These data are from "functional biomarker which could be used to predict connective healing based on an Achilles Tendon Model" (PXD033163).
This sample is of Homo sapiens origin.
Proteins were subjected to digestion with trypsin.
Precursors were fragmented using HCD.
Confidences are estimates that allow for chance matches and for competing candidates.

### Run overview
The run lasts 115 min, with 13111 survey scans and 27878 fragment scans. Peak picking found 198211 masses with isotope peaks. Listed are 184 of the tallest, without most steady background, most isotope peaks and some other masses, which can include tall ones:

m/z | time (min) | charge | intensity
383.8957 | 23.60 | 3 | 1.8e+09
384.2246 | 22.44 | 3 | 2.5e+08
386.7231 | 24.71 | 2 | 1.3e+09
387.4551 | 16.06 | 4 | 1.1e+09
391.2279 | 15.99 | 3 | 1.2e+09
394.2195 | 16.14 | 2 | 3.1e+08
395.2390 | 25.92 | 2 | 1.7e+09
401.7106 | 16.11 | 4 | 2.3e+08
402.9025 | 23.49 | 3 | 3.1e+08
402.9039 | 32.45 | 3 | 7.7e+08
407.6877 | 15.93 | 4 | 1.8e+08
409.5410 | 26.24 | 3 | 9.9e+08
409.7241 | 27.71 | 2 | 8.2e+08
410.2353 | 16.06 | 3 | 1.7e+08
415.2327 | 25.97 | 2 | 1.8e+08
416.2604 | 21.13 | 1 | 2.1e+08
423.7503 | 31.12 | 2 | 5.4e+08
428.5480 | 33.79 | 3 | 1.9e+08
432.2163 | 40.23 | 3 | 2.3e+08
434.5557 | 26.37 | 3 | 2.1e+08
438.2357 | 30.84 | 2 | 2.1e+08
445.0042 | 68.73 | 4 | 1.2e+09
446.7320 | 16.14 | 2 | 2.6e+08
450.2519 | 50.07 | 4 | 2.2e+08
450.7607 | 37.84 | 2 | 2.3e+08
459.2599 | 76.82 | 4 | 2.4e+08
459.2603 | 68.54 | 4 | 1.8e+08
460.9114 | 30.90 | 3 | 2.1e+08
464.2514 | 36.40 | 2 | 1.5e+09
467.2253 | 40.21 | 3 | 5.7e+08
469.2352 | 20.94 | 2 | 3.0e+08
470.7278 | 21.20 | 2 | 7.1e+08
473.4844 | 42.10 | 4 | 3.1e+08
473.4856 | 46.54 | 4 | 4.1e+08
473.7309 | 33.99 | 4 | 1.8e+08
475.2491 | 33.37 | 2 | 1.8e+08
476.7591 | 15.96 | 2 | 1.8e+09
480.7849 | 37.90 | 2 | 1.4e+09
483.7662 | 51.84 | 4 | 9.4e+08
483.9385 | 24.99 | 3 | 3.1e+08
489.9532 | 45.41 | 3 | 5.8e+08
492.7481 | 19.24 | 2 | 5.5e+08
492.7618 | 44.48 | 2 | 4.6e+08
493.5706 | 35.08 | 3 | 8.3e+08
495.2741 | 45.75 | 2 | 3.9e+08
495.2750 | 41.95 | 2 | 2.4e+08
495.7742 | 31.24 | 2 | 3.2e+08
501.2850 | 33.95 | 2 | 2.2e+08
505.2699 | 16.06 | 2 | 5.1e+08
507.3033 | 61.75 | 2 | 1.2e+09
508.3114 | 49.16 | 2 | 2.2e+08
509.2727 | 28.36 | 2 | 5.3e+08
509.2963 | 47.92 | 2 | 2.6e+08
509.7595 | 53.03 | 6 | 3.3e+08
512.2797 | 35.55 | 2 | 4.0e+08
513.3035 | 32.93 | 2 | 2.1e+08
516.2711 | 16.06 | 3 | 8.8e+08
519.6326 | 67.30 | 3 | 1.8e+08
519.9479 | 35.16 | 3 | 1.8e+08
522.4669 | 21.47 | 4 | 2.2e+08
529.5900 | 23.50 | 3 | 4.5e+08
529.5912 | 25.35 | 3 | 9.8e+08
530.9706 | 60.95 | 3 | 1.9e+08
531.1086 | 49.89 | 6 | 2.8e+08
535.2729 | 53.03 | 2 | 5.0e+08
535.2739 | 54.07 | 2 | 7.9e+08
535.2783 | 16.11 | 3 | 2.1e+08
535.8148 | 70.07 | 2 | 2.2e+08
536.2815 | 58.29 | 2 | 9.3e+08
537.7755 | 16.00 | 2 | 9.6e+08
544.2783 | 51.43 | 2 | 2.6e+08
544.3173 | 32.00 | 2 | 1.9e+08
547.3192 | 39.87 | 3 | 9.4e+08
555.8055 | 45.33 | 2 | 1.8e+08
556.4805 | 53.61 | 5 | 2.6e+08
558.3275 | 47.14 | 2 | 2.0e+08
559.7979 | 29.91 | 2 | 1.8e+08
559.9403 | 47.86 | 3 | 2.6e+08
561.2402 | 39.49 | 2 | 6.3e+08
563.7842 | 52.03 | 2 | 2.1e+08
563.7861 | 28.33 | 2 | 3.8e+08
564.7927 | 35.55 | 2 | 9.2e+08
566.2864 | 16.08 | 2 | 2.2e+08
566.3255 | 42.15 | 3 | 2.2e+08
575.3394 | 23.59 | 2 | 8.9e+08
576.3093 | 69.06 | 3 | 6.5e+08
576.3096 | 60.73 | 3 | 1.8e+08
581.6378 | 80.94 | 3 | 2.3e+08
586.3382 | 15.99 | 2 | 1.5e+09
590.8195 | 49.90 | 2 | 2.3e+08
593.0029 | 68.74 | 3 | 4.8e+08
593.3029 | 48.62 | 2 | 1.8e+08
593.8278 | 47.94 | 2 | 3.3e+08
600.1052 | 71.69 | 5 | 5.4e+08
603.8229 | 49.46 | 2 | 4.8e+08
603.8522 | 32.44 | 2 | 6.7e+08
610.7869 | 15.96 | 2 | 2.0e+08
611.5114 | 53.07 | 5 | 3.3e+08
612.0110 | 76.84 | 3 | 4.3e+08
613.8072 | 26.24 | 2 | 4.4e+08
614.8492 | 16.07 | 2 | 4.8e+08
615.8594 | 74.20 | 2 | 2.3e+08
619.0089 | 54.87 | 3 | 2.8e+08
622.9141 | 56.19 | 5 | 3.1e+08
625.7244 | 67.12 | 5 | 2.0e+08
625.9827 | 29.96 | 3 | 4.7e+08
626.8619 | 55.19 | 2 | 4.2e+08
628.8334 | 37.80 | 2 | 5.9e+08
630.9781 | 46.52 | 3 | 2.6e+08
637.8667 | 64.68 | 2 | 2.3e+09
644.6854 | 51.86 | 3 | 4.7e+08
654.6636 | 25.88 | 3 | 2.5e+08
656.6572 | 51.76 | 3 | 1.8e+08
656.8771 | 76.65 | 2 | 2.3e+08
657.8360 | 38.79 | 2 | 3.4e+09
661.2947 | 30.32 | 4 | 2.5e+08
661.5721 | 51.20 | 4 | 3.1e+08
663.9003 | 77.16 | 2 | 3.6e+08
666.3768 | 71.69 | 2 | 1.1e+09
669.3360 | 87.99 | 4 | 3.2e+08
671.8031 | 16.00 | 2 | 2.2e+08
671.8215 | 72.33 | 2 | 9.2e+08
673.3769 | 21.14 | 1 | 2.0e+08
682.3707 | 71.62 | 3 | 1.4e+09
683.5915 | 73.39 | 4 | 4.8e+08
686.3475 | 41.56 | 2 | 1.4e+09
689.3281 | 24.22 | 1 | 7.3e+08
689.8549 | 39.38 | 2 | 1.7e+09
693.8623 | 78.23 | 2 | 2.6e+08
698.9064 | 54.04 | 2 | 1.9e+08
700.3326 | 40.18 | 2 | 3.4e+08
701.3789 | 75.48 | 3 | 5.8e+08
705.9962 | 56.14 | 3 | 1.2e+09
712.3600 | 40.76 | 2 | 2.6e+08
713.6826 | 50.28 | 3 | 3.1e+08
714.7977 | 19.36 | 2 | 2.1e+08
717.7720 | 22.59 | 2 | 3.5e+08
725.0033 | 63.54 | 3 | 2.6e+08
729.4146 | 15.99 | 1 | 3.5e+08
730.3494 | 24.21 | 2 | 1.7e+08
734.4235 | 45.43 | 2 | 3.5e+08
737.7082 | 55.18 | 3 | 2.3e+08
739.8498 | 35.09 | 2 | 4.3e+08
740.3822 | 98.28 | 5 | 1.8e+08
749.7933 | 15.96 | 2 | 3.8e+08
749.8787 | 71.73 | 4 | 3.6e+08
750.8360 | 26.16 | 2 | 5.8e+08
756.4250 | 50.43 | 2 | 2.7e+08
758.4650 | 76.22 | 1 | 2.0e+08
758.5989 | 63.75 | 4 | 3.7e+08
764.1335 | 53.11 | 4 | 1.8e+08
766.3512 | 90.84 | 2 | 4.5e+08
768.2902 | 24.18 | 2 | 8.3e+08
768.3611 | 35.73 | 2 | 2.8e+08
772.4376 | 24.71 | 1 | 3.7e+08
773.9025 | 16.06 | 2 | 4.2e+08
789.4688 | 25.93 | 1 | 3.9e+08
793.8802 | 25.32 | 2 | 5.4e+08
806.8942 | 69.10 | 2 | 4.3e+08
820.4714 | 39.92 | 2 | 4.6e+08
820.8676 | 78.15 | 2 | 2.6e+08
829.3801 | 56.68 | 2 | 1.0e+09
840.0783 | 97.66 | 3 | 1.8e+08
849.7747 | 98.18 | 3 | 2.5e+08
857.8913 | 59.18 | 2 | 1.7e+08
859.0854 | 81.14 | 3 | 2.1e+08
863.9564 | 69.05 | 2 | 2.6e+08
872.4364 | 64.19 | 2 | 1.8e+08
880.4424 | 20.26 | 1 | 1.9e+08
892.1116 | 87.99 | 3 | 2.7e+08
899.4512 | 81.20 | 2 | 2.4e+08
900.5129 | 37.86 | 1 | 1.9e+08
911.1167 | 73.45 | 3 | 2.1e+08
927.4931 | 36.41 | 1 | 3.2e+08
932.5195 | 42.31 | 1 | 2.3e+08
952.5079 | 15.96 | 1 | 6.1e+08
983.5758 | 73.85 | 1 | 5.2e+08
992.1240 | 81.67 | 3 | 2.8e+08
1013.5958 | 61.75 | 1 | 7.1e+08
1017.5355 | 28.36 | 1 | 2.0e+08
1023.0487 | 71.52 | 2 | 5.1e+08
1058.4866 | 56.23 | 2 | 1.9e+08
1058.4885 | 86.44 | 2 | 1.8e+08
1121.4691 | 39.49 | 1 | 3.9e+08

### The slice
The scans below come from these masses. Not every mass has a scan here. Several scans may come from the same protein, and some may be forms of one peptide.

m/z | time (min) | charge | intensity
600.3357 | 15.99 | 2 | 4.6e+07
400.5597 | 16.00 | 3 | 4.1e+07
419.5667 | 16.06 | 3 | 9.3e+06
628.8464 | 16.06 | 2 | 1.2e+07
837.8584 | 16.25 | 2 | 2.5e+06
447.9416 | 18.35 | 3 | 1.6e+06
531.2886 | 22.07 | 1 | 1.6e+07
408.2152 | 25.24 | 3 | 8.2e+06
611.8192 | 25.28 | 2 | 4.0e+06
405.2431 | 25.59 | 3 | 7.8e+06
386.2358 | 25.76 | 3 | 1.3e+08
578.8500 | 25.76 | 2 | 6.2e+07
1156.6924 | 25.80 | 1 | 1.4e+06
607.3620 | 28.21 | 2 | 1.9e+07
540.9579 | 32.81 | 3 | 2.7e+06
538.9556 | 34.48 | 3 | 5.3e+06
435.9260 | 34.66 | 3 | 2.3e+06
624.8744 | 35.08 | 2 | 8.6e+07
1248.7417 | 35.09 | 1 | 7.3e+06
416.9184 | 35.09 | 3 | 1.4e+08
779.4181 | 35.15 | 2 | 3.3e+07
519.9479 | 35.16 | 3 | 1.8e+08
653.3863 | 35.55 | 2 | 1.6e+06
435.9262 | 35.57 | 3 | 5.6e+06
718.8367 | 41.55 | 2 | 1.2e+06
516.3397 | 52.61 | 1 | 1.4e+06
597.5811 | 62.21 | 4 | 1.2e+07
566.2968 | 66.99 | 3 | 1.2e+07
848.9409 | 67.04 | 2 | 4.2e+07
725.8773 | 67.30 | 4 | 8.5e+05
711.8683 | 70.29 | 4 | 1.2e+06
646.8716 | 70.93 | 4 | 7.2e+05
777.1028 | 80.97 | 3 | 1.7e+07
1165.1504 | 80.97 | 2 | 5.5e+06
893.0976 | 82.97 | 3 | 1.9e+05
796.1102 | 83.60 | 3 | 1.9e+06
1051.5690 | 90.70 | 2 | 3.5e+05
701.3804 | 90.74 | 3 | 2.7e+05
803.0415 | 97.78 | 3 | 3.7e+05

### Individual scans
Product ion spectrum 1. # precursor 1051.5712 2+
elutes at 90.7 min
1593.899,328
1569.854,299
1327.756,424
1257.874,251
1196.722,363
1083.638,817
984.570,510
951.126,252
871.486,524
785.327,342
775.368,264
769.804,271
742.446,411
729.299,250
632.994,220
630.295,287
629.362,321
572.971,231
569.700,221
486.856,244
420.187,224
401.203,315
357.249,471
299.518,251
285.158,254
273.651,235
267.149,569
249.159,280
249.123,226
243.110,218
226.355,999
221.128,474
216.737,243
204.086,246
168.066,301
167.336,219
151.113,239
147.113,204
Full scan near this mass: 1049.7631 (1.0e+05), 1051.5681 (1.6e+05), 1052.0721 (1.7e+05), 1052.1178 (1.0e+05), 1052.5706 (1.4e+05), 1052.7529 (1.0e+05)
Ion assignments:
y1 +K	147.11
y3 +PL	357.25
y6 +GTN	629.36
y7 +L	742.45
y8 +E	871.49
y9 +I	984.57
y10 +V	1083.64
y11 +I	1196.72
y12 +M	1327.76
y14 +NQ	1569.85
b2 +TF	249.12
b4 +NG	420.19
b7 +LNQ	775.37
a2	221.13
internal-NQ	243.11
internal-ELGT	401.20
Candidate sequences:
1. TFNGLNQMIVIELGTNPLK: confident, 99%
From: Decorin (DCN, P07585)

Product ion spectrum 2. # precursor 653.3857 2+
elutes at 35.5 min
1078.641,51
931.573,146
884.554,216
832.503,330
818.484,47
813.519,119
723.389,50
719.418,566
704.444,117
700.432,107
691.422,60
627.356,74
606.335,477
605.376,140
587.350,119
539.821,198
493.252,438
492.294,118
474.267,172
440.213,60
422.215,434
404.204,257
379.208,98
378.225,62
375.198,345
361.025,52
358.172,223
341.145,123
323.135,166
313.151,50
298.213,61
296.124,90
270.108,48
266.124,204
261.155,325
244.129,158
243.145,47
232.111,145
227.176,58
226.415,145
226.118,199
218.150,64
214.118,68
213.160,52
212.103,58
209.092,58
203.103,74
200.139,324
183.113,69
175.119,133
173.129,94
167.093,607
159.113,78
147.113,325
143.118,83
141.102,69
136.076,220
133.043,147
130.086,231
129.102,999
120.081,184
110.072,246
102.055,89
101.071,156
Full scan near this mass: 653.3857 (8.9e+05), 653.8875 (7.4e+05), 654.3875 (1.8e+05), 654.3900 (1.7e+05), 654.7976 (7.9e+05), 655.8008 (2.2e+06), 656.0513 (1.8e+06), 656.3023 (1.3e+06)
Ion assignments:
y1 +K	147.11
y2 +N	261.16
y3 +N	375.20
y4 +V	474.27
y5 +L	587.35
y6 +I	700.43
y7 +L	813.52
y8 +A	884.55
y9 +H(cam)	1078.64
y9^2	539.82
b3 +NLH(cam)	422.22
b4 +A	493.25
b5 +L	606.34
b6 +I	719.42
b7 +L	832.50
b8 +V	931.57
y1-H2O	129.10
y1-NH3	130.09
y2-H2O	243.15
y2-NH3	244.13
y3-NH3	358.17
b3-H2O	404.20
a2	200.14
a6	691.42
internal-LV	213.16
internal-VN	214.12
internal-LI	227.18
internal-H(cam)A	266.12
internal-ALI	298.21
internal-LH(cam)A	379.21
internal-LH(cam)AL	492.29
imm. H	110.07
Candidate sequences:
1. NLH(cam)ALILVNNK: fairly confident, 90%
From: Decorin (DCN, P07585)

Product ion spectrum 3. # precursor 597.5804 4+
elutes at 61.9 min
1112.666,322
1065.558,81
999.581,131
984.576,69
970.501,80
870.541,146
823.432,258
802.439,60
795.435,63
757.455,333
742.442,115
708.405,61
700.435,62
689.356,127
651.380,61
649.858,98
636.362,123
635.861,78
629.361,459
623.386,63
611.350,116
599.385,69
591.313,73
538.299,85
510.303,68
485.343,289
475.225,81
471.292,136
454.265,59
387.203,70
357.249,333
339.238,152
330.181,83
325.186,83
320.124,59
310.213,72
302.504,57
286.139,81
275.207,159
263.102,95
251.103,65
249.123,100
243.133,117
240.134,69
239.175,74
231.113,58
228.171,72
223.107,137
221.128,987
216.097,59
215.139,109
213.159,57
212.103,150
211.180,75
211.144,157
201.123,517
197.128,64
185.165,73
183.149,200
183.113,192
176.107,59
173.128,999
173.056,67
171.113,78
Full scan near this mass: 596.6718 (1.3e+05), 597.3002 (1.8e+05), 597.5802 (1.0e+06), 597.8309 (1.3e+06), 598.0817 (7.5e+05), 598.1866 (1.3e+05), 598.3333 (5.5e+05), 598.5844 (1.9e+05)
Ion assignments:
y3 +PLK	357.25
y4 +N	471.29
y6 +GT	629.36
y7 +L	742.44
y9 +IE	984.58
b1 +(ac)-K	171.11
b6	689.36
b7 +L	802.44
b14^2	823.43
y3-H2O	339.24
y4-NH3	454.27
y6-H2O	611.35
Candidate sequences:
1. (ac)-KVTFNGLNQM(ox)IVIELGTNPLK: doubtful, 30%
From: Decorin (DCN, P07585), if the peptide is right

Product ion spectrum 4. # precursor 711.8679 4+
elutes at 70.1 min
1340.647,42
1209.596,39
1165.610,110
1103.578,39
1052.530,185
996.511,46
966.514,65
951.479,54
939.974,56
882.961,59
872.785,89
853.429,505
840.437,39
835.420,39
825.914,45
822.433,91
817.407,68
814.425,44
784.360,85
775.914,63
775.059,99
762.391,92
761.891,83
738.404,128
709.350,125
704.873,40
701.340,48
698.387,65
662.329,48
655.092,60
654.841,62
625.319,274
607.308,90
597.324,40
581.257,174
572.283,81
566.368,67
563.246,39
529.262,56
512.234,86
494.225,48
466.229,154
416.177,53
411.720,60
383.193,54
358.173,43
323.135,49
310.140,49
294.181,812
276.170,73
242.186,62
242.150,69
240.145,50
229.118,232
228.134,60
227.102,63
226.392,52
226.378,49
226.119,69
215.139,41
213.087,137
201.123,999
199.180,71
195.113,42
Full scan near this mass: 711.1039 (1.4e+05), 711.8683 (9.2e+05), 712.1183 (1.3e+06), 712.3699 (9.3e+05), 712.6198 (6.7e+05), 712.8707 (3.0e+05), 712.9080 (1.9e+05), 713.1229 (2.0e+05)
Ion assignments:
y2 +FK	294.18
y4 +GD	466.23
y5 +D	581.26
y6 +K	709.35
y7 +I	822.43
y7^2	411.72
y8 +E	951.48
y9 +T	1052.53
y10 +I	1165.61
y12^2 +N(deam)K	704.87
y13^2 +N	761.89
y14^2 +Q	825.91
y16^2 +DL	939.97
y17^2 +L	996.51
y19^2 +TL	1103.58
y23^3	872.79
y23^4	654.84
b2 +DL	229.12
b8	853.43
b9 +L	966.51
y2-H2O	276.17
y5-H2O	563.25
y14-NH3^2	817.41
b8-H2O	835.42
a2	201.12
internal-PP	195.11
internal-PD	213.09
internal-TL	215.14
internal-LQ	242.15
internal-KI	242.19
internal-PPD	310.14
internal-NN(deam)K	358.17
internal-KDGD	416.18
internal-PPDTT	512.23
internal-PPDTTL	625.32
y23^4 isotope	655.09
y13^2 isotope	762.39
Candidate sequences:
1. DLPPDTTLLDLQNN(deam)KITEIKDGDFK: leaning, 75%
2. DLPPDTTLLDLQN(deam)NKITEIKDGDFK: doubtful, 20%
Too few site-determining ions to place the modification firmly.
From: Decorin (DCN, P07585)

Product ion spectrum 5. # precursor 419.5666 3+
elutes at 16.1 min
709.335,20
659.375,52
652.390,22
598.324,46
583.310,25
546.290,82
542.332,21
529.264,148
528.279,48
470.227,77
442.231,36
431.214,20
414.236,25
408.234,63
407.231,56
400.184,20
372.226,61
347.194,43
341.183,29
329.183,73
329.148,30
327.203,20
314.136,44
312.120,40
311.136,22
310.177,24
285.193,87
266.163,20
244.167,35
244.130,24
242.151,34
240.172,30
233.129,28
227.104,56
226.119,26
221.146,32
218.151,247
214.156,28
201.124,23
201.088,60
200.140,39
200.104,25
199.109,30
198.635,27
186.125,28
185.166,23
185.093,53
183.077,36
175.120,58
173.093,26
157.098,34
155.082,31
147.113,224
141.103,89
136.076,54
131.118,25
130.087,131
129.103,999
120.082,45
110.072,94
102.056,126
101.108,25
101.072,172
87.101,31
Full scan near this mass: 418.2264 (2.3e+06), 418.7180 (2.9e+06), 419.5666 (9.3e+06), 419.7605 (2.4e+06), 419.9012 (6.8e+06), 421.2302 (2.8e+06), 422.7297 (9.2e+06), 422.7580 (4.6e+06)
Ion assignments:
y1 +K	147.11
y2 +A	218.15
y3 +E	347.19
y5 +QA	546.29
y6 +L	659.38
b1 +(cam)-V	157.10
b2 +K	285.19
b3 +S	372.23
b5 +PE	598.32
y1-NH3	130.09
y2-H2O	200.14
y2-NH3	201.12
y3-H2O	329.18
y5-H2O	528.28
y5-NH3	529.26
a1	129.10
internal-AE-CO	173.09
internal-AE-H2O	183.08
internal-SP	185.09
internal-PE-CO	199.11
internal-QA	200.10
internal-AE	201.09
internal-LQ-CO	214.16
internal-PE	227.10
internal-LQ	242.15
internal-QAE-H2O	311.14
internal-SPE	314.14
internal-QAE	329.15
internal-QAEA	400.18
internal-KSPE	442.23
imm. Q	101.07
imm. K	101.11
imm. E	102.06
Candidate sequences:
1. (cam)-VKSPELQAEAK: fairly confident, 85%
From: Apolipoprotein A-II (APOA2, P02652)

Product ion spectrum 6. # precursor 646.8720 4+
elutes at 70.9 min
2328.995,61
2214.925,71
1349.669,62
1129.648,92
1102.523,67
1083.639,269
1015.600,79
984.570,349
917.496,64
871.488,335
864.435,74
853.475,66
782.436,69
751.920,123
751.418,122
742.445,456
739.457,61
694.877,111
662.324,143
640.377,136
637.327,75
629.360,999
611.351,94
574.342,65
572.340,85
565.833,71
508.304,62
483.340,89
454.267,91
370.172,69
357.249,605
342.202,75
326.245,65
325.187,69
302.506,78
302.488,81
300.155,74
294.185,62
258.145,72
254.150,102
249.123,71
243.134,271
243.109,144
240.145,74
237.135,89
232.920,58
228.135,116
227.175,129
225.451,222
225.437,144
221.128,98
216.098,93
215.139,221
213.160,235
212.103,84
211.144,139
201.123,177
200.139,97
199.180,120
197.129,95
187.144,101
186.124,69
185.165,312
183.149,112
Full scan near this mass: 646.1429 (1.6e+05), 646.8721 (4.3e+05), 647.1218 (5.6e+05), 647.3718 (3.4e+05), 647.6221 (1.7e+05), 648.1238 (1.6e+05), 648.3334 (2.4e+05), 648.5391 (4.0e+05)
Against scan 1, the neutral mass is about 482.33 Da heavier. The peaks in common include that scan's y3, y6, y7, y8, y9 and y10.
Ion assignments:
y3 +PLK	357.25
y5 +TN	572.34
y6 +G	629.36
y7 +L	742.45
y8 +E	871.49
y9 +I	984.57
y10 +V	1083.64
b4	483.34
b9	1015.60
b9^2	508.30
b10 +N	1129.65
b12^2 +QM	694.88
b13^2 +I	751.42
y4-NH3	454.27
y6-H2O	611.35
y8-H2O	853.48
internal-PL-CO	183.15
internal-IV-CO	185.17
internal-LN-CO	200.14
internal-VT	201.12
internal-PL	211.14
internal-NP	212.10
internal-IV	213.16
internal-IE-CO	215.14
internal-TN	216.10
internal-TF-CO	221.13
internal-LN	228.14
internal-NQ	243.11
internal-IE	243.13
internal-TF	249.12
internal-ELG	300.16
internal-NPL	325.19
internal-IVI	326.25
internal-VIE	342.20
internal-GTNP	370.17
b13^2 isotope	751.92
Candidate sequences:
1. VRKVTFNGLNQMIVIELGTNPLK: confident, 99%
From: Decorin (DCN, P07585)

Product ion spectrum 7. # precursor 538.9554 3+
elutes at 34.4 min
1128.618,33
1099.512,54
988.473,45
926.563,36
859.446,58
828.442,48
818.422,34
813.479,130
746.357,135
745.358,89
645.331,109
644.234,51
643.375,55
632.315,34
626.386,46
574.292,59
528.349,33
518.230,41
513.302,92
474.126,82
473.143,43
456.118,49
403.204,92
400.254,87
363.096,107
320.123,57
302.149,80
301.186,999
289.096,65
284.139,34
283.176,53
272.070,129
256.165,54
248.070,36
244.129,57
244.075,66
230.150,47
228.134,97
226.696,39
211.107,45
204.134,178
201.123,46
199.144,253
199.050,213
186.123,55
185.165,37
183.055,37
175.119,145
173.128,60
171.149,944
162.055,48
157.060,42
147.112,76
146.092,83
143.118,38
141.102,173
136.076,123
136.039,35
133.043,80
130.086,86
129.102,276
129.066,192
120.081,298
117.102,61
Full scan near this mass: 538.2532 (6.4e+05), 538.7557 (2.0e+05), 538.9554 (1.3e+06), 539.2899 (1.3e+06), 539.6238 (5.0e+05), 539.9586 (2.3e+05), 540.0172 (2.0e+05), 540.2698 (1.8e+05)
Ion assignments: no ion series assigned
Candidate sequences: no peptide assigned

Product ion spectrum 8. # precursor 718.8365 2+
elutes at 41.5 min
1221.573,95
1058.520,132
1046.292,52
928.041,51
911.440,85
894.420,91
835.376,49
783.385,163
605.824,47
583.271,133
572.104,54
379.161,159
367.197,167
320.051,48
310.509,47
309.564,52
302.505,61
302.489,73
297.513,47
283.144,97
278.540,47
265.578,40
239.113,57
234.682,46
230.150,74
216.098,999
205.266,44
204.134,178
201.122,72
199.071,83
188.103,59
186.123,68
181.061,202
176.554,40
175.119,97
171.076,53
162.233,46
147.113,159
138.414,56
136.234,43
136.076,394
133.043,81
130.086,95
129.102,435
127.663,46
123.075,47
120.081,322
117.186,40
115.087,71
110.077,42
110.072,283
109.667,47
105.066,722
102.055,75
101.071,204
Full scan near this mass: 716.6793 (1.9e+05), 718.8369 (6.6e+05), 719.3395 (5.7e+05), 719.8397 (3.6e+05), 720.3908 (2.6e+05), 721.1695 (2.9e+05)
Ion assignments:
y1 +K	147.11
y2 +G	204.13
y3 +Y	367.20
y5 +TD	583.27
y7 +TV	783.39
y8 +Q	911.44
y9 +F	1058.52
y10 +Y	1221.57
b2 +SQ	216.10
b3 +Y	379.16
y1-H2O	129.10
y1-NH3	130.09
y2-H2O	186.12
y8-NH3	894.42
b2-NH3	199.07
a2	188.10
internal-TV	201.12
imm. Q	101.07
imm. F	120.08
imm. Y	136.08
Candidate sequences:
1. SQYFQTVTDYGK: confident, 99%
From: Apolipoprotein A-II (APOA2, P02652)

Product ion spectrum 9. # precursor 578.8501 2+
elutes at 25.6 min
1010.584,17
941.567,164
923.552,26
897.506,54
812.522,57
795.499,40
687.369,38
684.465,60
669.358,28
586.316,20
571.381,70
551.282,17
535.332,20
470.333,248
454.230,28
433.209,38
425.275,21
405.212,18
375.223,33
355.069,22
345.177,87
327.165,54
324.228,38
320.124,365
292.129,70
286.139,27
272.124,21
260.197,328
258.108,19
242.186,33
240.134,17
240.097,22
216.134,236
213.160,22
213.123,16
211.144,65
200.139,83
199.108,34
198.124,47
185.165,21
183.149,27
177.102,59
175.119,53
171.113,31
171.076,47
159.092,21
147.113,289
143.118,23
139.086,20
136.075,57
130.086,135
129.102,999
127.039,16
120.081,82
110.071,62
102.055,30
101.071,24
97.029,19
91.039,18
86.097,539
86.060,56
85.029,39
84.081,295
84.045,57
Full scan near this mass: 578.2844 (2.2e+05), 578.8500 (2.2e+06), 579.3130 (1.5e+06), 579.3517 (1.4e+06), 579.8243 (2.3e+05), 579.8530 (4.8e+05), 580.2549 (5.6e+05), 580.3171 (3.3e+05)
Ion assignments:
y1 +K	147.11
y2 +I	260.20
y4 +PL	470.33
y5 +T	571.38
y6 +L	684.47
y7 +Q	812.52
y8 +E	941.57
y9^2 +K	535.33
b2 +SK	216.13
b3 +E	345.18
b5 +QL	586.32
b6 +T	687.37
b8 +PL	897.51
b9 +I	1010.58
y1-H2O	129.10
y1-NH3	130.09
y2-H2O	242.19
y7-NH3	795.50
y8-H2O	923.55
b2-H2O	198.12
b2-NH3	199.11
b3-H2O	327.17
b6-H2O	669.36
internal-PL-CO	183.15
internal-PL	211.14
internal-EQ-H2O	240.10
internal-EQ	258.11
internal-PLI	324.23
internal-LTPL	425.28
imm. E-H2O	84.05
imm. K-NH3	84.08
imm. L/I	86.10
imm. Q	101.07
imm. E	102.06
Candidate sequences:
1. SKEQLTPLIK: confident, 99%
From: Apolipoprotein A-II (APOA2, P02652)

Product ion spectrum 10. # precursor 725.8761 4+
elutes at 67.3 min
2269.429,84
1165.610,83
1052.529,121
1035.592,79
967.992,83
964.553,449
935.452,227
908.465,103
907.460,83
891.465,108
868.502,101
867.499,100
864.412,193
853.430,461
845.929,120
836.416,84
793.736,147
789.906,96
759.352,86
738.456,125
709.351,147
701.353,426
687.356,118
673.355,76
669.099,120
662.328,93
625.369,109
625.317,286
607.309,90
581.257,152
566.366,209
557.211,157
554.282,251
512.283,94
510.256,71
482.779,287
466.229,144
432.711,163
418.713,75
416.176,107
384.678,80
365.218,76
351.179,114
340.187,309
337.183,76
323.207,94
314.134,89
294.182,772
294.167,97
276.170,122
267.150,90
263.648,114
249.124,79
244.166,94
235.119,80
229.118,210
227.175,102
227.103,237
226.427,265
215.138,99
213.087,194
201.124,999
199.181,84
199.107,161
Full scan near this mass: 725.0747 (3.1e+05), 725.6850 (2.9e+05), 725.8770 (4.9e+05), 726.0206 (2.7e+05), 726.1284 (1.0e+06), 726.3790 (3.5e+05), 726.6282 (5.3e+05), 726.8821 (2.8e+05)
Ion assignments:
y2 +FK	294.18
y4 +GD	466.23
y5 +D	581.26
y6 +K	709.35
y9 +TEI	1052.53
y10 +I	1165.61
y13^2 +NNK(cam)	789.91
y16^2 +DLQ	967.99
y23^3	891.47
b2 +DL	229.12
b8	853.43
y2-H2O	276.17
a2	201.12
internal-PDT	314.13
internal-KDGD	416.18
internal-PPDTTL	625.32
Candidate sequences:
1. DLPPDTTLLDLQNNK(cam)ITEIKDGDFK: doubtful, 35%
From: Decorin (DCN, P07585), if the peptide is right

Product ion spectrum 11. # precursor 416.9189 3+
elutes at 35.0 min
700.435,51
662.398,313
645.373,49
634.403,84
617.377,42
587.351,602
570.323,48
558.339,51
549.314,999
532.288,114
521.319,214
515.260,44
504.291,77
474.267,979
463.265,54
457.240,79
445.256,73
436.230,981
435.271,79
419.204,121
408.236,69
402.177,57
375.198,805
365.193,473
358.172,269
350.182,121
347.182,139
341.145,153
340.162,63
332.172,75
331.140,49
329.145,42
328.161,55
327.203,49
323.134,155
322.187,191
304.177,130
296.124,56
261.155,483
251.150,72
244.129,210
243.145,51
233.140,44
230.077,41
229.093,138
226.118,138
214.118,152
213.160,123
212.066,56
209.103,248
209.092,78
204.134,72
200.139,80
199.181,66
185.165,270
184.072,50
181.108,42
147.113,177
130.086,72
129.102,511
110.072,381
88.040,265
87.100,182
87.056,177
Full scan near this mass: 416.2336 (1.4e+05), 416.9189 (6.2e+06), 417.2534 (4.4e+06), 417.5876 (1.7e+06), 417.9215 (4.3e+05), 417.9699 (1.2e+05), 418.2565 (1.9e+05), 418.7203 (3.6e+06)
Compared with scan 2, the neutral mass is about 57.02 Da lighter. The peaks in common include scan 2's y1, y2, y3, y4, y5 and y6. Shifted by that mass: that scan's b3 to 365.19, b4 to 436.23, b5 to 549.31, b6 to 662.40.
Ion assignments:
y1 +K	147.11
y2 +N	261.16
y3 +N	375.20
y4 +V	474.27
y5 +L	587.35
y6 +I	700.44
b3 +NLH	365.19
b4 +A	436.23
b5 +L	549.31
b6 +I	662.40
y1-H2O	129.10
y1-NH3	130.09
y2-H2O	243.15
y2-NH3	244.13
y3-NH3	358.17
y4-NH3	457.24
y5-NH3	570.32
b3-H2O	347.18
b4-NH3	419.20
b5-NH3	532.29
b6-NH3	645.37
a1	87.06
a2	200.14
a4	408.24
a5	521.32
a6	634.40
internal-HA-CO	181.11
internal-LV-CO	185.17
internal-HA	209.10
internal-LV	213.16
internal-VN	214.12
internal-NN	229.09
internal-LH	251.15
internal-LHA	322.19
internal-LVN	327.20
internal-VNN	328.16
internal-LHAL	435.27
imm. H	110.07
Candidate sequences:
1. NLHALILVNNK: confident, 99%
From: Decorin (DCN, P07585)

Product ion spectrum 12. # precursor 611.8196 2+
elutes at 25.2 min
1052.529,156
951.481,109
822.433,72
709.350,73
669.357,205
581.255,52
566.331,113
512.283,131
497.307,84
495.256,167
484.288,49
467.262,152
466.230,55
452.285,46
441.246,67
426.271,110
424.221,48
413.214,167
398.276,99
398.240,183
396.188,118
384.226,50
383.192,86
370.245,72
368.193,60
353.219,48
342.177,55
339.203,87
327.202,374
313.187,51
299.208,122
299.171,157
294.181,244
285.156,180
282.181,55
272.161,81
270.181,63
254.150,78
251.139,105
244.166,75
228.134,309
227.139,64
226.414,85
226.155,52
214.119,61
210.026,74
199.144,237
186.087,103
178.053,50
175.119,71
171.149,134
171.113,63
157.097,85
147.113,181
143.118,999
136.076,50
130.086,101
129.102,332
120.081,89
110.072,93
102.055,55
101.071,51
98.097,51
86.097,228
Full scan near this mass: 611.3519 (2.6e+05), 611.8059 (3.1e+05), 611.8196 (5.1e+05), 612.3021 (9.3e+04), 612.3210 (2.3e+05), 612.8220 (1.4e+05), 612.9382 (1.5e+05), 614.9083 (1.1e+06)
Ion assignments:
y1 +K	147.11
y2 +F	294.18
y4 +GD	466.23
y5 +D	581.26
y6 +K	709.35
y7 +I	822.43
y8 +E	951.48
y9 +T	1052.53
b1 +(cam)-I	171.11
b2 +T	272.16
y1-H2O	129.10
y1-NH3	130.09
b2-H2O	254.15
b3-H2O	383.19
a1	143.12
a2	244.17
imm. L/I	86.10
imm. E	102.06
imm. F	120.08
Candidate sequences:
1. (cam)-ITEIKDGDFK: fairly confident, 85%
From: Decorin (DCN, P07585)

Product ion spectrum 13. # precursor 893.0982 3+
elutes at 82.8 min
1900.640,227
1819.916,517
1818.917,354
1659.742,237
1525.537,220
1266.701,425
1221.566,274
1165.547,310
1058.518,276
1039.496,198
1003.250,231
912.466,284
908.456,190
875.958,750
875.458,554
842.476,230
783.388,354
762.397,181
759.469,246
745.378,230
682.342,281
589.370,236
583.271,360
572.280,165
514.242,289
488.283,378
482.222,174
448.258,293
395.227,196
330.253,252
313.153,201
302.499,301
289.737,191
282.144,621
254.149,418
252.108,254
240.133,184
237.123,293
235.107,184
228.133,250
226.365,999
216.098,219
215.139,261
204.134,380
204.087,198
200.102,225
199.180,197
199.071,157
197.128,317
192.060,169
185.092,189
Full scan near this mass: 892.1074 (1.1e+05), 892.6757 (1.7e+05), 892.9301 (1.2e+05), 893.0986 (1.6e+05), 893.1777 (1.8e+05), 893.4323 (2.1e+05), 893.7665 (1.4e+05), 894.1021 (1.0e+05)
Relative to scan 8, the neutral mass is about 1240.61 Da heavier. Shared peaks include scan 8's y2, y5, y7, y9 and y10.
Ion assignments:
y2 +GK	204.13
y4 +DY	482.22
y5 +T	583.27
y6 +V	682.34
y7 +T	783.39
y9 +FQ	1058.52
y10 +Y	1221.57
b2 +QA	200.10
b18-NH3^2	1039.50
Candidate sequences:
1. QAKEPC(cam)VESLVSQYFQTVTDYGK: fairly confident, 90%
From: Apolipoprotein A-II (APOA2, P02652)

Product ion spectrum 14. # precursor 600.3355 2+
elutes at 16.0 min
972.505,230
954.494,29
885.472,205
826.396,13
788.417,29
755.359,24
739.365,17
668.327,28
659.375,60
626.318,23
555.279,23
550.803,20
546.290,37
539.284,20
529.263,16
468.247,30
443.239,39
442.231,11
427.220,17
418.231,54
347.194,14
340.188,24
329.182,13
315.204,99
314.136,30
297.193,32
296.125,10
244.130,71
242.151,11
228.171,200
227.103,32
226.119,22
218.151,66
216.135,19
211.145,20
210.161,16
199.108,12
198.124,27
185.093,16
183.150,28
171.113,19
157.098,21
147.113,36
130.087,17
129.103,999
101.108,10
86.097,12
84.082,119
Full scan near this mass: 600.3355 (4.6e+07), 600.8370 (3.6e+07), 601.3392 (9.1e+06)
Relative to scan 5, this peptide measures about 57.02 Da lighter. Recurring here: that scan's y1, y2, y3, y5 and y6. Shifted by that mass: that scan's b2 to 228.17, b3 to 315.20.
Ion assignments:
y1 +K	147.11
y2 +A	218.15
y3 +E	347.19
y4 +A	418.23
y5 +Q	546.29
y6 +L	659.38
y7 +E	788.42
y8 +P	885.47
y8^2	443.24
y9 +S	972.51
y10^2 +K	550.80
b2 +VK	228.17
b3 +S	315.20
y1-H2O	129.10
y1-NH3	130.09
y3-H2O	329.18
y5-NH3	529.26
y9-H2O	954.49
b2-H2O	210.16
b2-NH3	211.15
b3-H2O	297.19
internal-SP-CO	157.10
internal-SP	185.09
internal-KS-H2O	198.12
internal-PE-CO	199.11
internal-KS	216.14
internal-PE	227.10
internal-LQ	242.15
internal-SPE-H2O	296.13
internal-SPE	314.14
internal-PEL	340.19
internal-SPEL	427.22
internal-KSPE	442.23
internal-PELQ	468.25
internal-PELQA	539.28
internal-PELQAE	668.33
imm. K-NH3	84.08
imm. L/I	86.10
imm. K	101.11
Candidate sequences:
1. VKSPELQAEAK: confident, 99%
From: Apolipoprotein A-II (APOA2, P02652)

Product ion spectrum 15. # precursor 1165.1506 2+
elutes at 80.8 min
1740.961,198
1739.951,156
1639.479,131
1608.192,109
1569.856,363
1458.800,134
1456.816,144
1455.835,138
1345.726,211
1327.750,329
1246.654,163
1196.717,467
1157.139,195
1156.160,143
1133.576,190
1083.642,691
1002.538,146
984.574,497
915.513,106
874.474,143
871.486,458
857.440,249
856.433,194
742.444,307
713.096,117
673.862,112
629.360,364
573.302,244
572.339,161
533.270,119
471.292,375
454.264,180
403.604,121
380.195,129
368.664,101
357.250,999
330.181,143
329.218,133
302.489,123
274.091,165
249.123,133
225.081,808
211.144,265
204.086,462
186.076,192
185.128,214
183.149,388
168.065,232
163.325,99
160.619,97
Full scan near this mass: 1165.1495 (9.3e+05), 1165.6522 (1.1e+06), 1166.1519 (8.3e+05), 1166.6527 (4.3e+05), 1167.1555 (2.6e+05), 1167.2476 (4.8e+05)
Compared with scan 1, this peptide measures about 227.16 Da heavier. Recurring here: scan 1's y6, y7, y8, y9, y10, y11, y12 and y14. Shifted by that mass: scan 1's b7 to 1002.54 (b9 here).
Ion assignments:
y3 +PLK	357.25
y4 +N	471.29
y5 +T	572.34
y6 +G	629.36
y7 +L	742.44
y8 +E	871.49
y9 +I	984.57
y10 +V	1083.64
y11 +I	1196.72
y12 +M	1327.75
y13 +Q	1455.84
y14 +N	1569.86
y16 +GL	1739.95
b3 +KVT	329.22
b8	874.47
b9 +Q	1002.54
b10 +M	1133.58
b11 +I	1246.65
b12 +V	1345.73
b13 +I	1458.80
y4-NH3	454.26
b2-NH3	211.14
b5-NH3	573.30
b8-NH3	857.44
b16-NH3	1740.96
precursor-H2O^2	1156.16
internal-TF	249.12
Candidate sequences:
1. KVTFNGLNQMIVIELGTNPLK: confident, 99%
From: Decorin (DCN, P07585)

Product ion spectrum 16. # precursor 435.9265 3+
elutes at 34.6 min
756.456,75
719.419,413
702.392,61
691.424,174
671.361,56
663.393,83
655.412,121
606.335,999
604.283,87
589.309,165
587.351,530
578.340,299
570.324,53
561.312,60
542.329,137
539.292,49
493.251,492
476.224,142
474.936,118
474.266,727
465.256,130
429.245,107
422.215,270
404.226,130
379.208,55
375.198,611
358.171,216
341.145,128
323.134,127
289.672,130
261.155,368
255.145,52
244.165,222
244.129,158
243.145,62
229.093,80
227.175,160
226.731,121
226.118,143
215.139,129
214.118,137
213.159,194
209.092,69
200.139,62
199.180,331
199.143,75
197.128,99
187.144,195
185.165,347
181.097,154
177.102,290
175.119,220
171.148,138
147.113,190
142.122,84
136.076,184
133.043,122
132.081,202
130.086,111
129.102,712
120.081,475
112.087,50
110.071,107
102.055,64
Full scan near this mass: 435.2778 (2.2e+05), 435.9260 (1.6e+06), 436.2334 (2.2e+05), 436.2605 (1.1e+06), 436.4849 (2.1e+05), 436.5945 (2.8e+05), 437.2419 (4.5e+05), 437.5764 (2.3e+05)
Ion assignments:
y1 +K	147.11
y2 +N	261.16
y3 +N	375.20
y4 +V	474.27
y5 +L	587.35
b3 +NLH(cam)	422.22
b4 +A	493.25
b5 +L	606.34
b6 +I	719.42
y1-H2O	129.10
y1-NH3	130.09
y2-H2O	243.15
y2-NH3	244.13
y3-NH3	358.17
y5-NH3	570.32
b4-NH3	476.22
b5-NH3	589.31
b6-NH3	702.39
a2	200.14
a4	465.26
a5	578.34
a6	691.42
internal-LV-CO	185.17
internal-LI-CO	199.18
internal-LV	213.16
internal-VN	214.12
internal-LI	227.18
internal-NN	229.09
internal-LH(cam)A	379.21
imm. H	110.07
Candidate sequences:
1. NLH(cam)ALILVNNK: tentative, 45%
2. (cam)-NLHALILVNNK: doubtful, 30%
Too few site-determining ions to place the modification firmly.
From: Decorin (DCN, P07585), if the peptide is right

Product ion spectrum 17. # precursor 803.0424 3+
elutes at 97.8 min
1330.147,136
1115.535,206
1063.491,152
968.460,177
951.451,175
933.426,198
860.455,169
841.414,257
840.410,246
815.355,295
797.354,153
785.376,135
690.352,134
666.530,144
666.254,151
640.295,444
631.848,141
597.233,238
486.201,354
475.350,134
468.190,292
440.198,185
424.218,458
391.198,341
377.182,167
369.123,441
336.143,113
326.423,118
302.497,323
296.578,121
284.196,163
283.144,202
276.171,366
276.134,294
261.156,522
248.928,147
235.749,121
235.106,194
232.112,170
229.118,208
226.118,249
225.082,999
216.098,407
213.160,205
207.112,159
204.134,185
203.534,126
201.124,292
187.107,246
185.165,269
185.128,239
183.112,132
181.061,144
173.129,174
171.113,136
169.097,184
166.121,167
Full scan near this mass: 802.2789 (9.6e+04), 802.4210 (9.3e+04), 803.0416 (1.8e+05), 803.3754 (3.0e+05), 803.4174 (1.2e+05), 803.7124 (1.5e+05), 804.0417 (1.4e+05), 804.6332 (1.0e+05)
Ion assignments: no ion series assigned
Candidate sequences: unidentified

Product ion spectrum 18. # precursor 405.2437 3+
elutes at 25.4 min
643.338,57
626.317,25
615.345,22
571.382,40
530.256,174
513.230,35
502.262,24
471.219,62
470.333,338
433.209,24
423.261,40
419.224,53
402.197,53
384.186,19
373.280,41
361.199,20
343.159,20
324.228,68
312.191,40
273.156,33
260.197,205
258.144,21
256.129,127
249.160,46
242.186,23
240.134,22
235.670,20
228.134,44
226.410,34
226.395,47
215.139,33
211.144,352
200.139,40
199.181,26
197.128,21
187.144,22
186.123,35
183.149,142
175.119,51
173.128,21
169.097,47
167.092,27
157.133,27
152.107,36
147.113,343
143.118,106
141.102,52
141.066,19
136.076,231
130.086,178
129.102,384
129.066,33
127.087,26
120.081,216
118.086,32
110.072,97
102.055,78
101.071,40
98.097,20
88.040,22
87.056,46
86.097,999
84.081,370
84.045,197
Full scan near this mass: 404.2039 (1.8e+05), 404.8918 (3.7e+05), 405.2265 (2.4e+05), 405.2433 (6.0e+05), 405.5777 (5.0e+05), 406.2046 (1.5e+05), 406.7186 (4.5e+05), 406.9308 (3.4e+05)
Relative to scan 9, this peptide measures about 57.02 Da heavier. The peaks in common include that scan's y1, y2, y4 and y5. Moved by the same mass: that scan's b2 to 273.16, b3 to 402.20, b5 to 643.34.
Ion assignments:
y1 +K	147.11
y2 +I	260.20
y3 +L	373.28
y3^2	187.14
y4 +P	470.33
y4^2	235.67
y5 +T	571.38
b2 +(cam)-SK	273.16
b3 +E	402.20
b4 +Q	530.26
b5 +L	643.34
y1-H2O	129.10
y1-NH3	130.09
y2-H2O	242.19
b2-NH3	256.13
b3-H2O	384.19
b4-NH3	513.23
b5-NH3	626.32
a4	502.26
a5	615.35
internal-PL-CO	183.15
internal-LT-H2O	197.13
internal-PL	211.14
internal-LT	215.14
internal-KE-H2O	240.13
internal-KE	258.14
internal-LTP	312.19
internal-PLI	324.23
imm. E-H2O	84.05
imm. K-NH3	84.08
imm. L/I	86.10
imm. Q	101.07
imm. E	102.06
Candidate sequences:
1. (cam)-SKEQLTPLIK: tentative, 60%
2. SK(cam)EQLTPLIK: doubtful, 10%
Too few site-determining ions to place the modification firmly.
From: Apolipoprotein A-II (APOA2, P02652), if the peptide is right

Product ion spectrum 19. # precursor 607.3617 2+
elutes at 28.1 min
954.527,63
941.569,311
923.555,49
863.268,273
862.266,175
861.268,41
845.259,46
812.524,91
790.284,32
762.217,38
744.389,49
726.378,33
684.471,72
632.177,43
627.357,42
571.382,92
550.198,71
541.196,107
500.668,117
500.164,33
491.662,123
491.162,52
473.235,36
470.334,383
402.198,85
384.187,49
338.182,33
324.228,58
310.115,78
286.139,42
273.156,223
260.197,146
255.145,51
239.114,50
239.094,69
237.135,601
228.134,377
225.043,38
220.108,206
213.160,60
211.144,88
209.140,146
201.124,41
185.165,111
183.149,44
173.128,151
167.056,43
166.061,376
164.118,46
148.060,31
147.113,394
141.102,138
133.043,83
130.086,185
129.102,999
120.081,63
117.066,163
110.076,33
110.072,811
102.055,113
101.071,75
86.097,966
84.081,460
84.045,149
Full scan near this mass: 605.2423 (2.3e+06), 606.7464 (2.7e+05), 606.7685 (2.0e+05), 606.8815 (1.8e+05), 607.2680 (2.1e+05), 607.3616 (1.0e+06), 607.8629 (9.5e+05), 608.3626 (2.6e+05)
Ion assignments:
y1 +K	147.11
y2 +I	260.20
y4 +PL	470.33
y5 +T	571.38
y6 +L	684.47
y7 +Q	812.52
y8 +E	941.57
b2 +(cam)-SK	273.16
b3 +E	402.20
b6 +QLT	744.39
b8 +PL	954.53
y1-H2O	129.10
y1-NH3	130.09
y8-H2O	923.56
b2-H2O	255.15
b3-H2O	384.19
b6-H2O	726.38
a1	117.07
internal-PLI	324.23
imm. E-H2O	84.05
imm. K-NH3	84.08
imm. L/I	86.10
imm. Q	101.07
imm. E	102.06
Candidate sequences:
1. (cam)-SKEQLTPLIK: tentative, 40%
2. SK(cam)EQLTPLIK: doubtful, 30%
Too few site-determining ions to place the modification firmly.
From: Apolipoprotein A-II (APOA2, P02652), if the peptide is right

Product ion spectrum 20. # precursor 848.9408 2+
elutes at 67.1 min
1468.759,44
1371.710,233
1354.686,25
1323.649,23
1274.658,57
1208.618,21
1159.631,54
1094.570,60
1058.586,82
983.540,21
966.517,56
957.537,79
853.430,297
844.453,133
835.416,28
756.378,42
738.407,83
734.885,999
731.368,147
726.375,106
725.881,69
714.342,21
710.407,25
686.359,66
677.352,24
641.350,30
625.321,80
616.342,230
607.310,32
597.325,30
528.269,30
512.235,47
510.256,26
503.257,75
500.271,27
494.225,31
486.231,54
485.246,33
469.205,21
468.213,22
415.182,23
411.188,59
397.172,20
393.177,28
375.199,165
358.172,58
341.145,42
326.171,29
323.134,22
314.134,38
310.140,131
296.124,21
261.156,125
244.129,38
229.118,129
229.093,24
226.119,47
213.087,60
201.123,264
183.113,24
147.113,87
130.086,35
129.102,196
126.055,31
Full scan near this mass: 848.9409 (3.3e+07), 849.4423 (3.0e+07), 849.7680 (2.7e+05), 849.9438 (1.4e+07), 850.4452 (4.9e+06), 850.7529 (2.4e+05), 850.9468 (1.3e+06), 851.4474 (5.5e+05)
Ion assignments:
y1 +K	147.11
y2 +N	261.16
y3 +N	375.20
y4 +Q	503.26
y5 +L	616.34
y6 +D	731.37
y7 +L	844.45
y8 +L	957.54
y9 +T	1058.59
y10 +T	1159.63
y11 +D	1274.66
y12 +P	1371.71
y12^2	686.36
y13 +P	1468.76
y13^2	734.89
b2 +DL	229.12
b3 +P	326.17
b8	853.43
b9 +L	966.52
y1-H2O	129.10
y1-NH3	130.09
y2-NH3	244.13
y3-NH3	358.17
y4-H2O	485.25
y4-NH3	486.23
y6-NH3	714.34
y12-NH3	1354.69
y12-H2O^2	677.35
y13-H2O^2	725.88
y13-NH3^2	726.38
b8-H2O	835.42
a2	201.12
internal-PD	213.09
internal-NN	229.09
internal-PDT-H2O	296.12
internal-PPD	310.14
internal-PDT	314.13
internal-PPDT	411.19
internal-PDTT	415.18
internal-PPDTT	512.24
internal-PDTTL	528.27
internal-PPDTTL	625.32
internal-PDTTLL	641.35
Candidate sequences:
1. DLPPDTTLLDLQNNK: confident, 99%
From: Decorin (DCN, P07585)

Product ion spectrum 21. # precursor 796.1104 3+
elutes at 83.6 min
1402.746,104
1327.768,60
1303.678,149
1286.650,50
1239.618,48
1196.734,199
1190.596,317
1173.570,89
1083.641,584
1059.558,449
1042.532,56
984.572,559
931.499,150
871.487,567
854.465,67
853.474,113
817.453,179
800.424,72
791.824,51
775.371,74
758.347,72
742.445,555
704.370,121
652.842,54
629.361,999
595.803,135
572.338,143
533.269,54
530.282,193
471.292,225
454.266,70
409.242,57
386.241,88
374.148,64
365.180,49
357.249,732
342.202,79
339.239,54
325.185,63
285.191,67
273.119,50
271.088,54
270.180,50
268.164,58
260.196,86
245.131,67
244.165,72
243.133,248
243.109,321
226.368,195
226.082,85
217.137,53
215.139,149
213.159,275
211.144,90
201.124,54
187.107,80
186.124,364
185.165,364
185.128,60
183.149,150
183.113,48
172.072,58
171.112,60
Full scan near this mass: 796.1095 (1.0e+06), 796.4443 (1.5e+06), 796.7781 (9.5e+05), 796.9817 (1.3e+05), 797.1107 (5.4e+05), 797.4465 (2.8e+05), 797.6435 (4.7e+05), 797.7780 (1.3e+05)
Relative to scan 15, this peptide measures about 57.02 Da heavier. The peaks in common include scan 15's y5, y6, y7, y8, y9, y10, y11 and y12. Moved by the same mass: that scan's b3 to 386.24, b8 to 931.50, b9 to 1059.56, b10 to 1190.60, b11 to 1303.68.
Ion assignments:
y2 +LK	260.20
y3 +P	357.25
y4 +N	471.29
y5 +T	572.34
y6 +G	629.36
y7 +L	742.45
y8 +E	871.49
y9 +I	984.57
y10 +V	1083.64
y11 +I	1196.73
y12 +M	1327.77
b1 +(cam)-K	186.12
b2 +V	285.19
b3 +T	386.24
b6 +FNG	704.37
b7 +L	817.45
b8 +N	931.50
b9 +Q	1059.56
b9^2	530.28
b10 +M	1190.60
b10^2	595.80
b11 +I	1303.68
b12 +V	1402.75
y3-H2O	339.24
y4-NH3	454.27
y8-H2O	853.47
y8-NH3	854.47
b2-NH3	268.16
b7-NH3	800.42
b9-NH3	1042.53
b10-NH3	1173.57
b11-NH3	1286.65
internal-GL	171.11
internal-NG	172.07
internal-VT-H2O	183.11
internal-PL-CO	183.15
internal-IV-CO	185.17
internal-VT	201.12
internal-PL	211.14
internal-IV	213.16
internal-IE-CO	215.14
internal-MI-CO	217.14
internal-NQ	243.11
internal-IE	243.13
internal-MI	245.13
internal-GTN	273.12
internal-NPL	325.19
internal-VIE	342.20
internal-NQM	374.15
Candidate sequences:
1. (cam)-KVTFNGLNQMIVIELGTNPLK: leaning, 70%
2. K(cam)VTFNGLNQMIVIELGTNPLK: doubtful, 20%
Too few site-determining ions to place the modification firmly.
From: Decorin (DCN, P07585)

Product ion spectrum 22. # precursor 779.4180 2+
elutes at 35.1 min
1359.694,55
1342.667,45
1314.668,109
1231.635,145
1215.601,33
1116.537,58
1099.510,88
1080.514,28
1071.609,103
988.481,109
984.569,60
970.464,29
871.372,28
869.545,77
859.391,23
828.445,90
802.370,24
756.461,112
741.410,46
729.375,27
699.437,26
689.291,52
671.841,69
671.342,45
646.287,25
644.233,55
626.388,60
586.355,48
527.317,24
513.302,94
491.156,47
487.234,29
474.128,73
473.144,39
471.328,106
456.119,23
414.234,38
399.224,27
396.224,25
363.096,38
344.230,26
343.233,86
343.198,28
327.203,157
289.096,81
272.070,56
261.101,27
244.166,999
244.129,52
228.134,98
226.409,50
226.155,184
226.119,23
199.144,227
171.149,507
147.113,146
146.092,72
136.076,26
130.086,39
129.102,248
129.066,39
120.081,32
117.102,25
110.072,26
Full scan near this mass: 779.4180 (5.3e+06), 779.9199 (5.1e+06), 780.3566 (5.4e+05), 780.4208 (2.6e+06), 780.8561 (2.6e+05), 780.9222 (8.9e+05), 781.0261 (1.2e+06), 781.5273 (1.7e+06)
Ion assignments:
y1 +K	147.11
y2 +P	244.17
y3 +V	343.23
y4 +K	471.33
y5 +D	586.36
y6 +L	699.44
y7 +G	756.46
y8 +L	869.55
y9 +D	984.57
y10 +S	1071.61
y11 +C(cam)	1231.64
y12 +Q	1359.69
b2 +VV	199.14
b3 +Q	327.20
b4 +C(cam)	487.23
b6 +SD	689.29
b7 +L	802.37
b8 +G	859.39
b11 +LDK	1215.60
b12 +V	1314.67
y1-H2O	129.10
y1-NH3	130.09
y2-H2O	226.16
y12-NH3	1342.67
y12-H2O^2	671.34
y12-NH3^2	671.84
a2	171.15
internal-VQ	228.13
internal-DK	244.13
internal-QC(cam)-CO	261.10
internal-QC(cam)	289.10
internal-DKV	343.20
internal-C(cam)SD	363.10
internal-DLGL	399.22
internal-GLDK	414.23
internal-QC(cam)SD	491.16
Candidate sequences:
1. VVQC(cam)SDLGLDKVPK: confident, 99%
From: Decorin (DCN, P07585)

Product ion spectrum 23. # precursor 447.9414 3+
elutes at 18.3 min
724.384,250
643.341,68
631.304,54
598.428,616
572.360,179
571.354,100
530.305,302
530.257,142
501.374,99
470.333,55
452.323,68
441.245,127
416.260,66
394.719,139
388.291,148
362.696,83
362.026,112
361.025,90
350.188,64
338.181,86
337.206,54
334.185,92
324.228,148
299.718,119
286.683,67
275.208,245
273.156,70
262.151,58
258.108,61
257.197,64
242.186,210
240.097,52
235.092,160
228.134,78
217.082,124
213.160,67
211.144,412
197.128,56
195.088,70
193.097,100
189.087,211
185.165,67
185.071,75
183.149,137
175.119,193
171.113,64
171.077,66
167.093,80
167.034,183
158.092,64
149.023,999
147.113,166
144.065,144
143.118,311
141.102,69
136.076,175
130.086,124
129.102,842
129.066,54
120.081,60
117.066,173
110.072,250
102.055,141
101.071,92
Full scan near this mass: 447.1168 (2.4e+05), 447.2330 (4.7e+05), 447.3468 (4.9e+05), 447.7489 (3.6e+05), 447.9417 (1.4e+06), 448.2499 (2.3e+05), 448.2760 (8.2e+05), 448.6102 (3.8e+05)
Ion assignments:
y1 +K	147.11
y2 +K	275.21
y3 +I	388.29
y4 +L	501.37
y5 +P	598.43
y5^2	299.72
b2 +(cam)-SK	273.16
b4 +EQ	530.26
b5 +L	643.34
y1-H2O	129.10
y1-NH3	130.09
y2-H2O	257.20
a1	117.07
imm. Q	101.07
imm. E	102.06
Candidate sequences:
1. (cam)-SKEQLTPLIKK: tentative, 60%
2. SK(cam)EQLTPLIKK: doubtful, 10%
Too few site-determining ions to place the modification firmly.
From: Apolipoprotein A-II (APOA2, P02652), if the peptide is right

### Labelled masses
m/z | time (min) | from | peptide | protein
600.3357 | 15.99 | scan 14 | VKSPELQAEAK | APOA2
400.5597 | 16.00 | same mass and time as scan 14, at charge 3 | VKSPELQAEAK | APOA2
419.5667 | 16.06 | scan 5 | (cam)-VKSPELQAEAK | APOA2
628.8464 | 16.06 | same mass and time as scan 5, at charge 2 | (cam)-VKSPELQAEAK | APOA2
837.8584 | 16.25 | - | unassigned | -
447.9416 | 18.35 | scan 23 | (cam)-SKEQLTPLIKK (uncertain) | APOA2, if the peptide is right
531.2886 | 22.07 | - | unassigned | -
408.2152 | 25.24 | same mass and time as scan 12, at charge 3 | (cam)-ITEIKDGDFK | DCN
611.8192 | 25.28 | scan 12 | (cam)-ITEIKDGDFK | DCN
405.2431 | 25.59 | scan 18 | (cam)-SKEQLTPLIK (uncertain) | APOA2, if the peptide is right
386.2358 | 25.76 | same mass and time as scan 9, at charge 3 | SKEQLTPLIK | APOA2
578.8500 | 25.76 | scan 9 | SKEQLTPLIK | APOA2
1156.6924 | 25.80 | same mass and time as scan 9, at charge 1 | SKEQLTPLIK | APOA2
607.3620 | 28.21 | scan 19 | (cam)-SKEQLTPLIK (only a guess) | APOA2, if the peptide is right
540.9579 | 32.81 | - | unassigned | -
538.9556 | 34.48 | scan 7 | unassigned | -
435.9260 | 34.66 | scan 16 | NLH(cam)ALILVNNK (only a guess) | DCN, if the peptide is right
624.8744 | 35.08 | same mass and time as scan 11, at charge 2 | NLHALILVNNK | DCN
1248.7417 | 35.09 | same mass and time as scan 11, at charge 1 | NLHALILVNNK | DCN
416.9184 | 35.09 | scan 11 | NLHALILVNNK | DCN
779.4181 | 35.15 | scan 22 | VVQC(cam)SDLGLDKVPK | DCN
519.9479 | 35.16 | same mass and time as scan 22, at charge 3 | VVQC(cam)SDLGLDKVPK | DCN
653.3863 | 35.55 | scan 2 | NLH(cam)ALILVNNK | DCN
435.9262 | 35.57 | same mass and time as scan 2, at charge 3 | NLH(cam)ALILVNNK | DCN
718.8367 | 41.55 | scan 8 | SQYFQTVTDYGK | APOA2
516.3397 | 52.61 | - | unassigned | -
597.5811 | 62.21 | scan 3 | (ac)-KVTFNGLNQM(ox)IVIELGTNPLK (only a guess) | DCN, if the peptide is right
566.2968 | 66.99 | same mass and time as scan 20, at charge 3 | DLPPDTTLLDLQNNK | DCN
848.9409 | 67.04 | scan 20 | DLPPDTTLLDLQNNK | DCN
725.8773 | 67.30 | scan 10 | DLPPDTTLLDLQNNK(cam)ITEIKDGDFK (only a guess) | DCN, if the peptide is right
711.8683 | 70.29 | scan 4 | DLPPDTTLLDLQNN(deam)KITEIKDGDFK (site uncertain) | DCN
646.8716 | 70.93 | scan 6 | VRKVTFNGLNQMIVIELGTNPLK | DCN
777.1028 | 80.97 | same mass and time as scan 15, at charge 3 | KVTFNGLNQMIVIELGTNPLK | DCN
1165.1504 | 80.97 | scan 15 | KVTFNGLNQMIVIELGTNPLK | DCN
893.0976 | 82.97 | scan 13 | QAKEPC(cam)VESLVSQYFQTVTDYGK | APOA2
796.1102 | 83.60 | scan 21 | (cam)-KVTFNGLNQMIVIELGTNPLK (site uncertain) | DCN
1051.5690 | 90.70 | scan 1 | TFNGLNQMIVIELGTNPLK | DCN
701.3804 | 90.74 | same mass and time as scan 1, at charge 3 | TFNGLNQMIVIELGTNPLK | DCN
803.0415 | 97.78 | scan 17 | unassigned | -

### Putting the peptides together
- Scans 1, 2, 4, 6, 11, 12, 15, 20, 21 and 22: 8 peptides of Decorin (DCN, P07585). These scans cover residues 64-102, 106-116 and 165-187 of its 359 residues. Scans 3, 10 and 16 may belong here too.
- Scans 5, 8, 9, 13 and 14: 4 peptides of Apolipoprotein A-II (APOA2, P02652). These scans cover residues 24-46, 52-62 and 68-77 of its 100 residues. Scans 18, 19 and 23 may belong here too.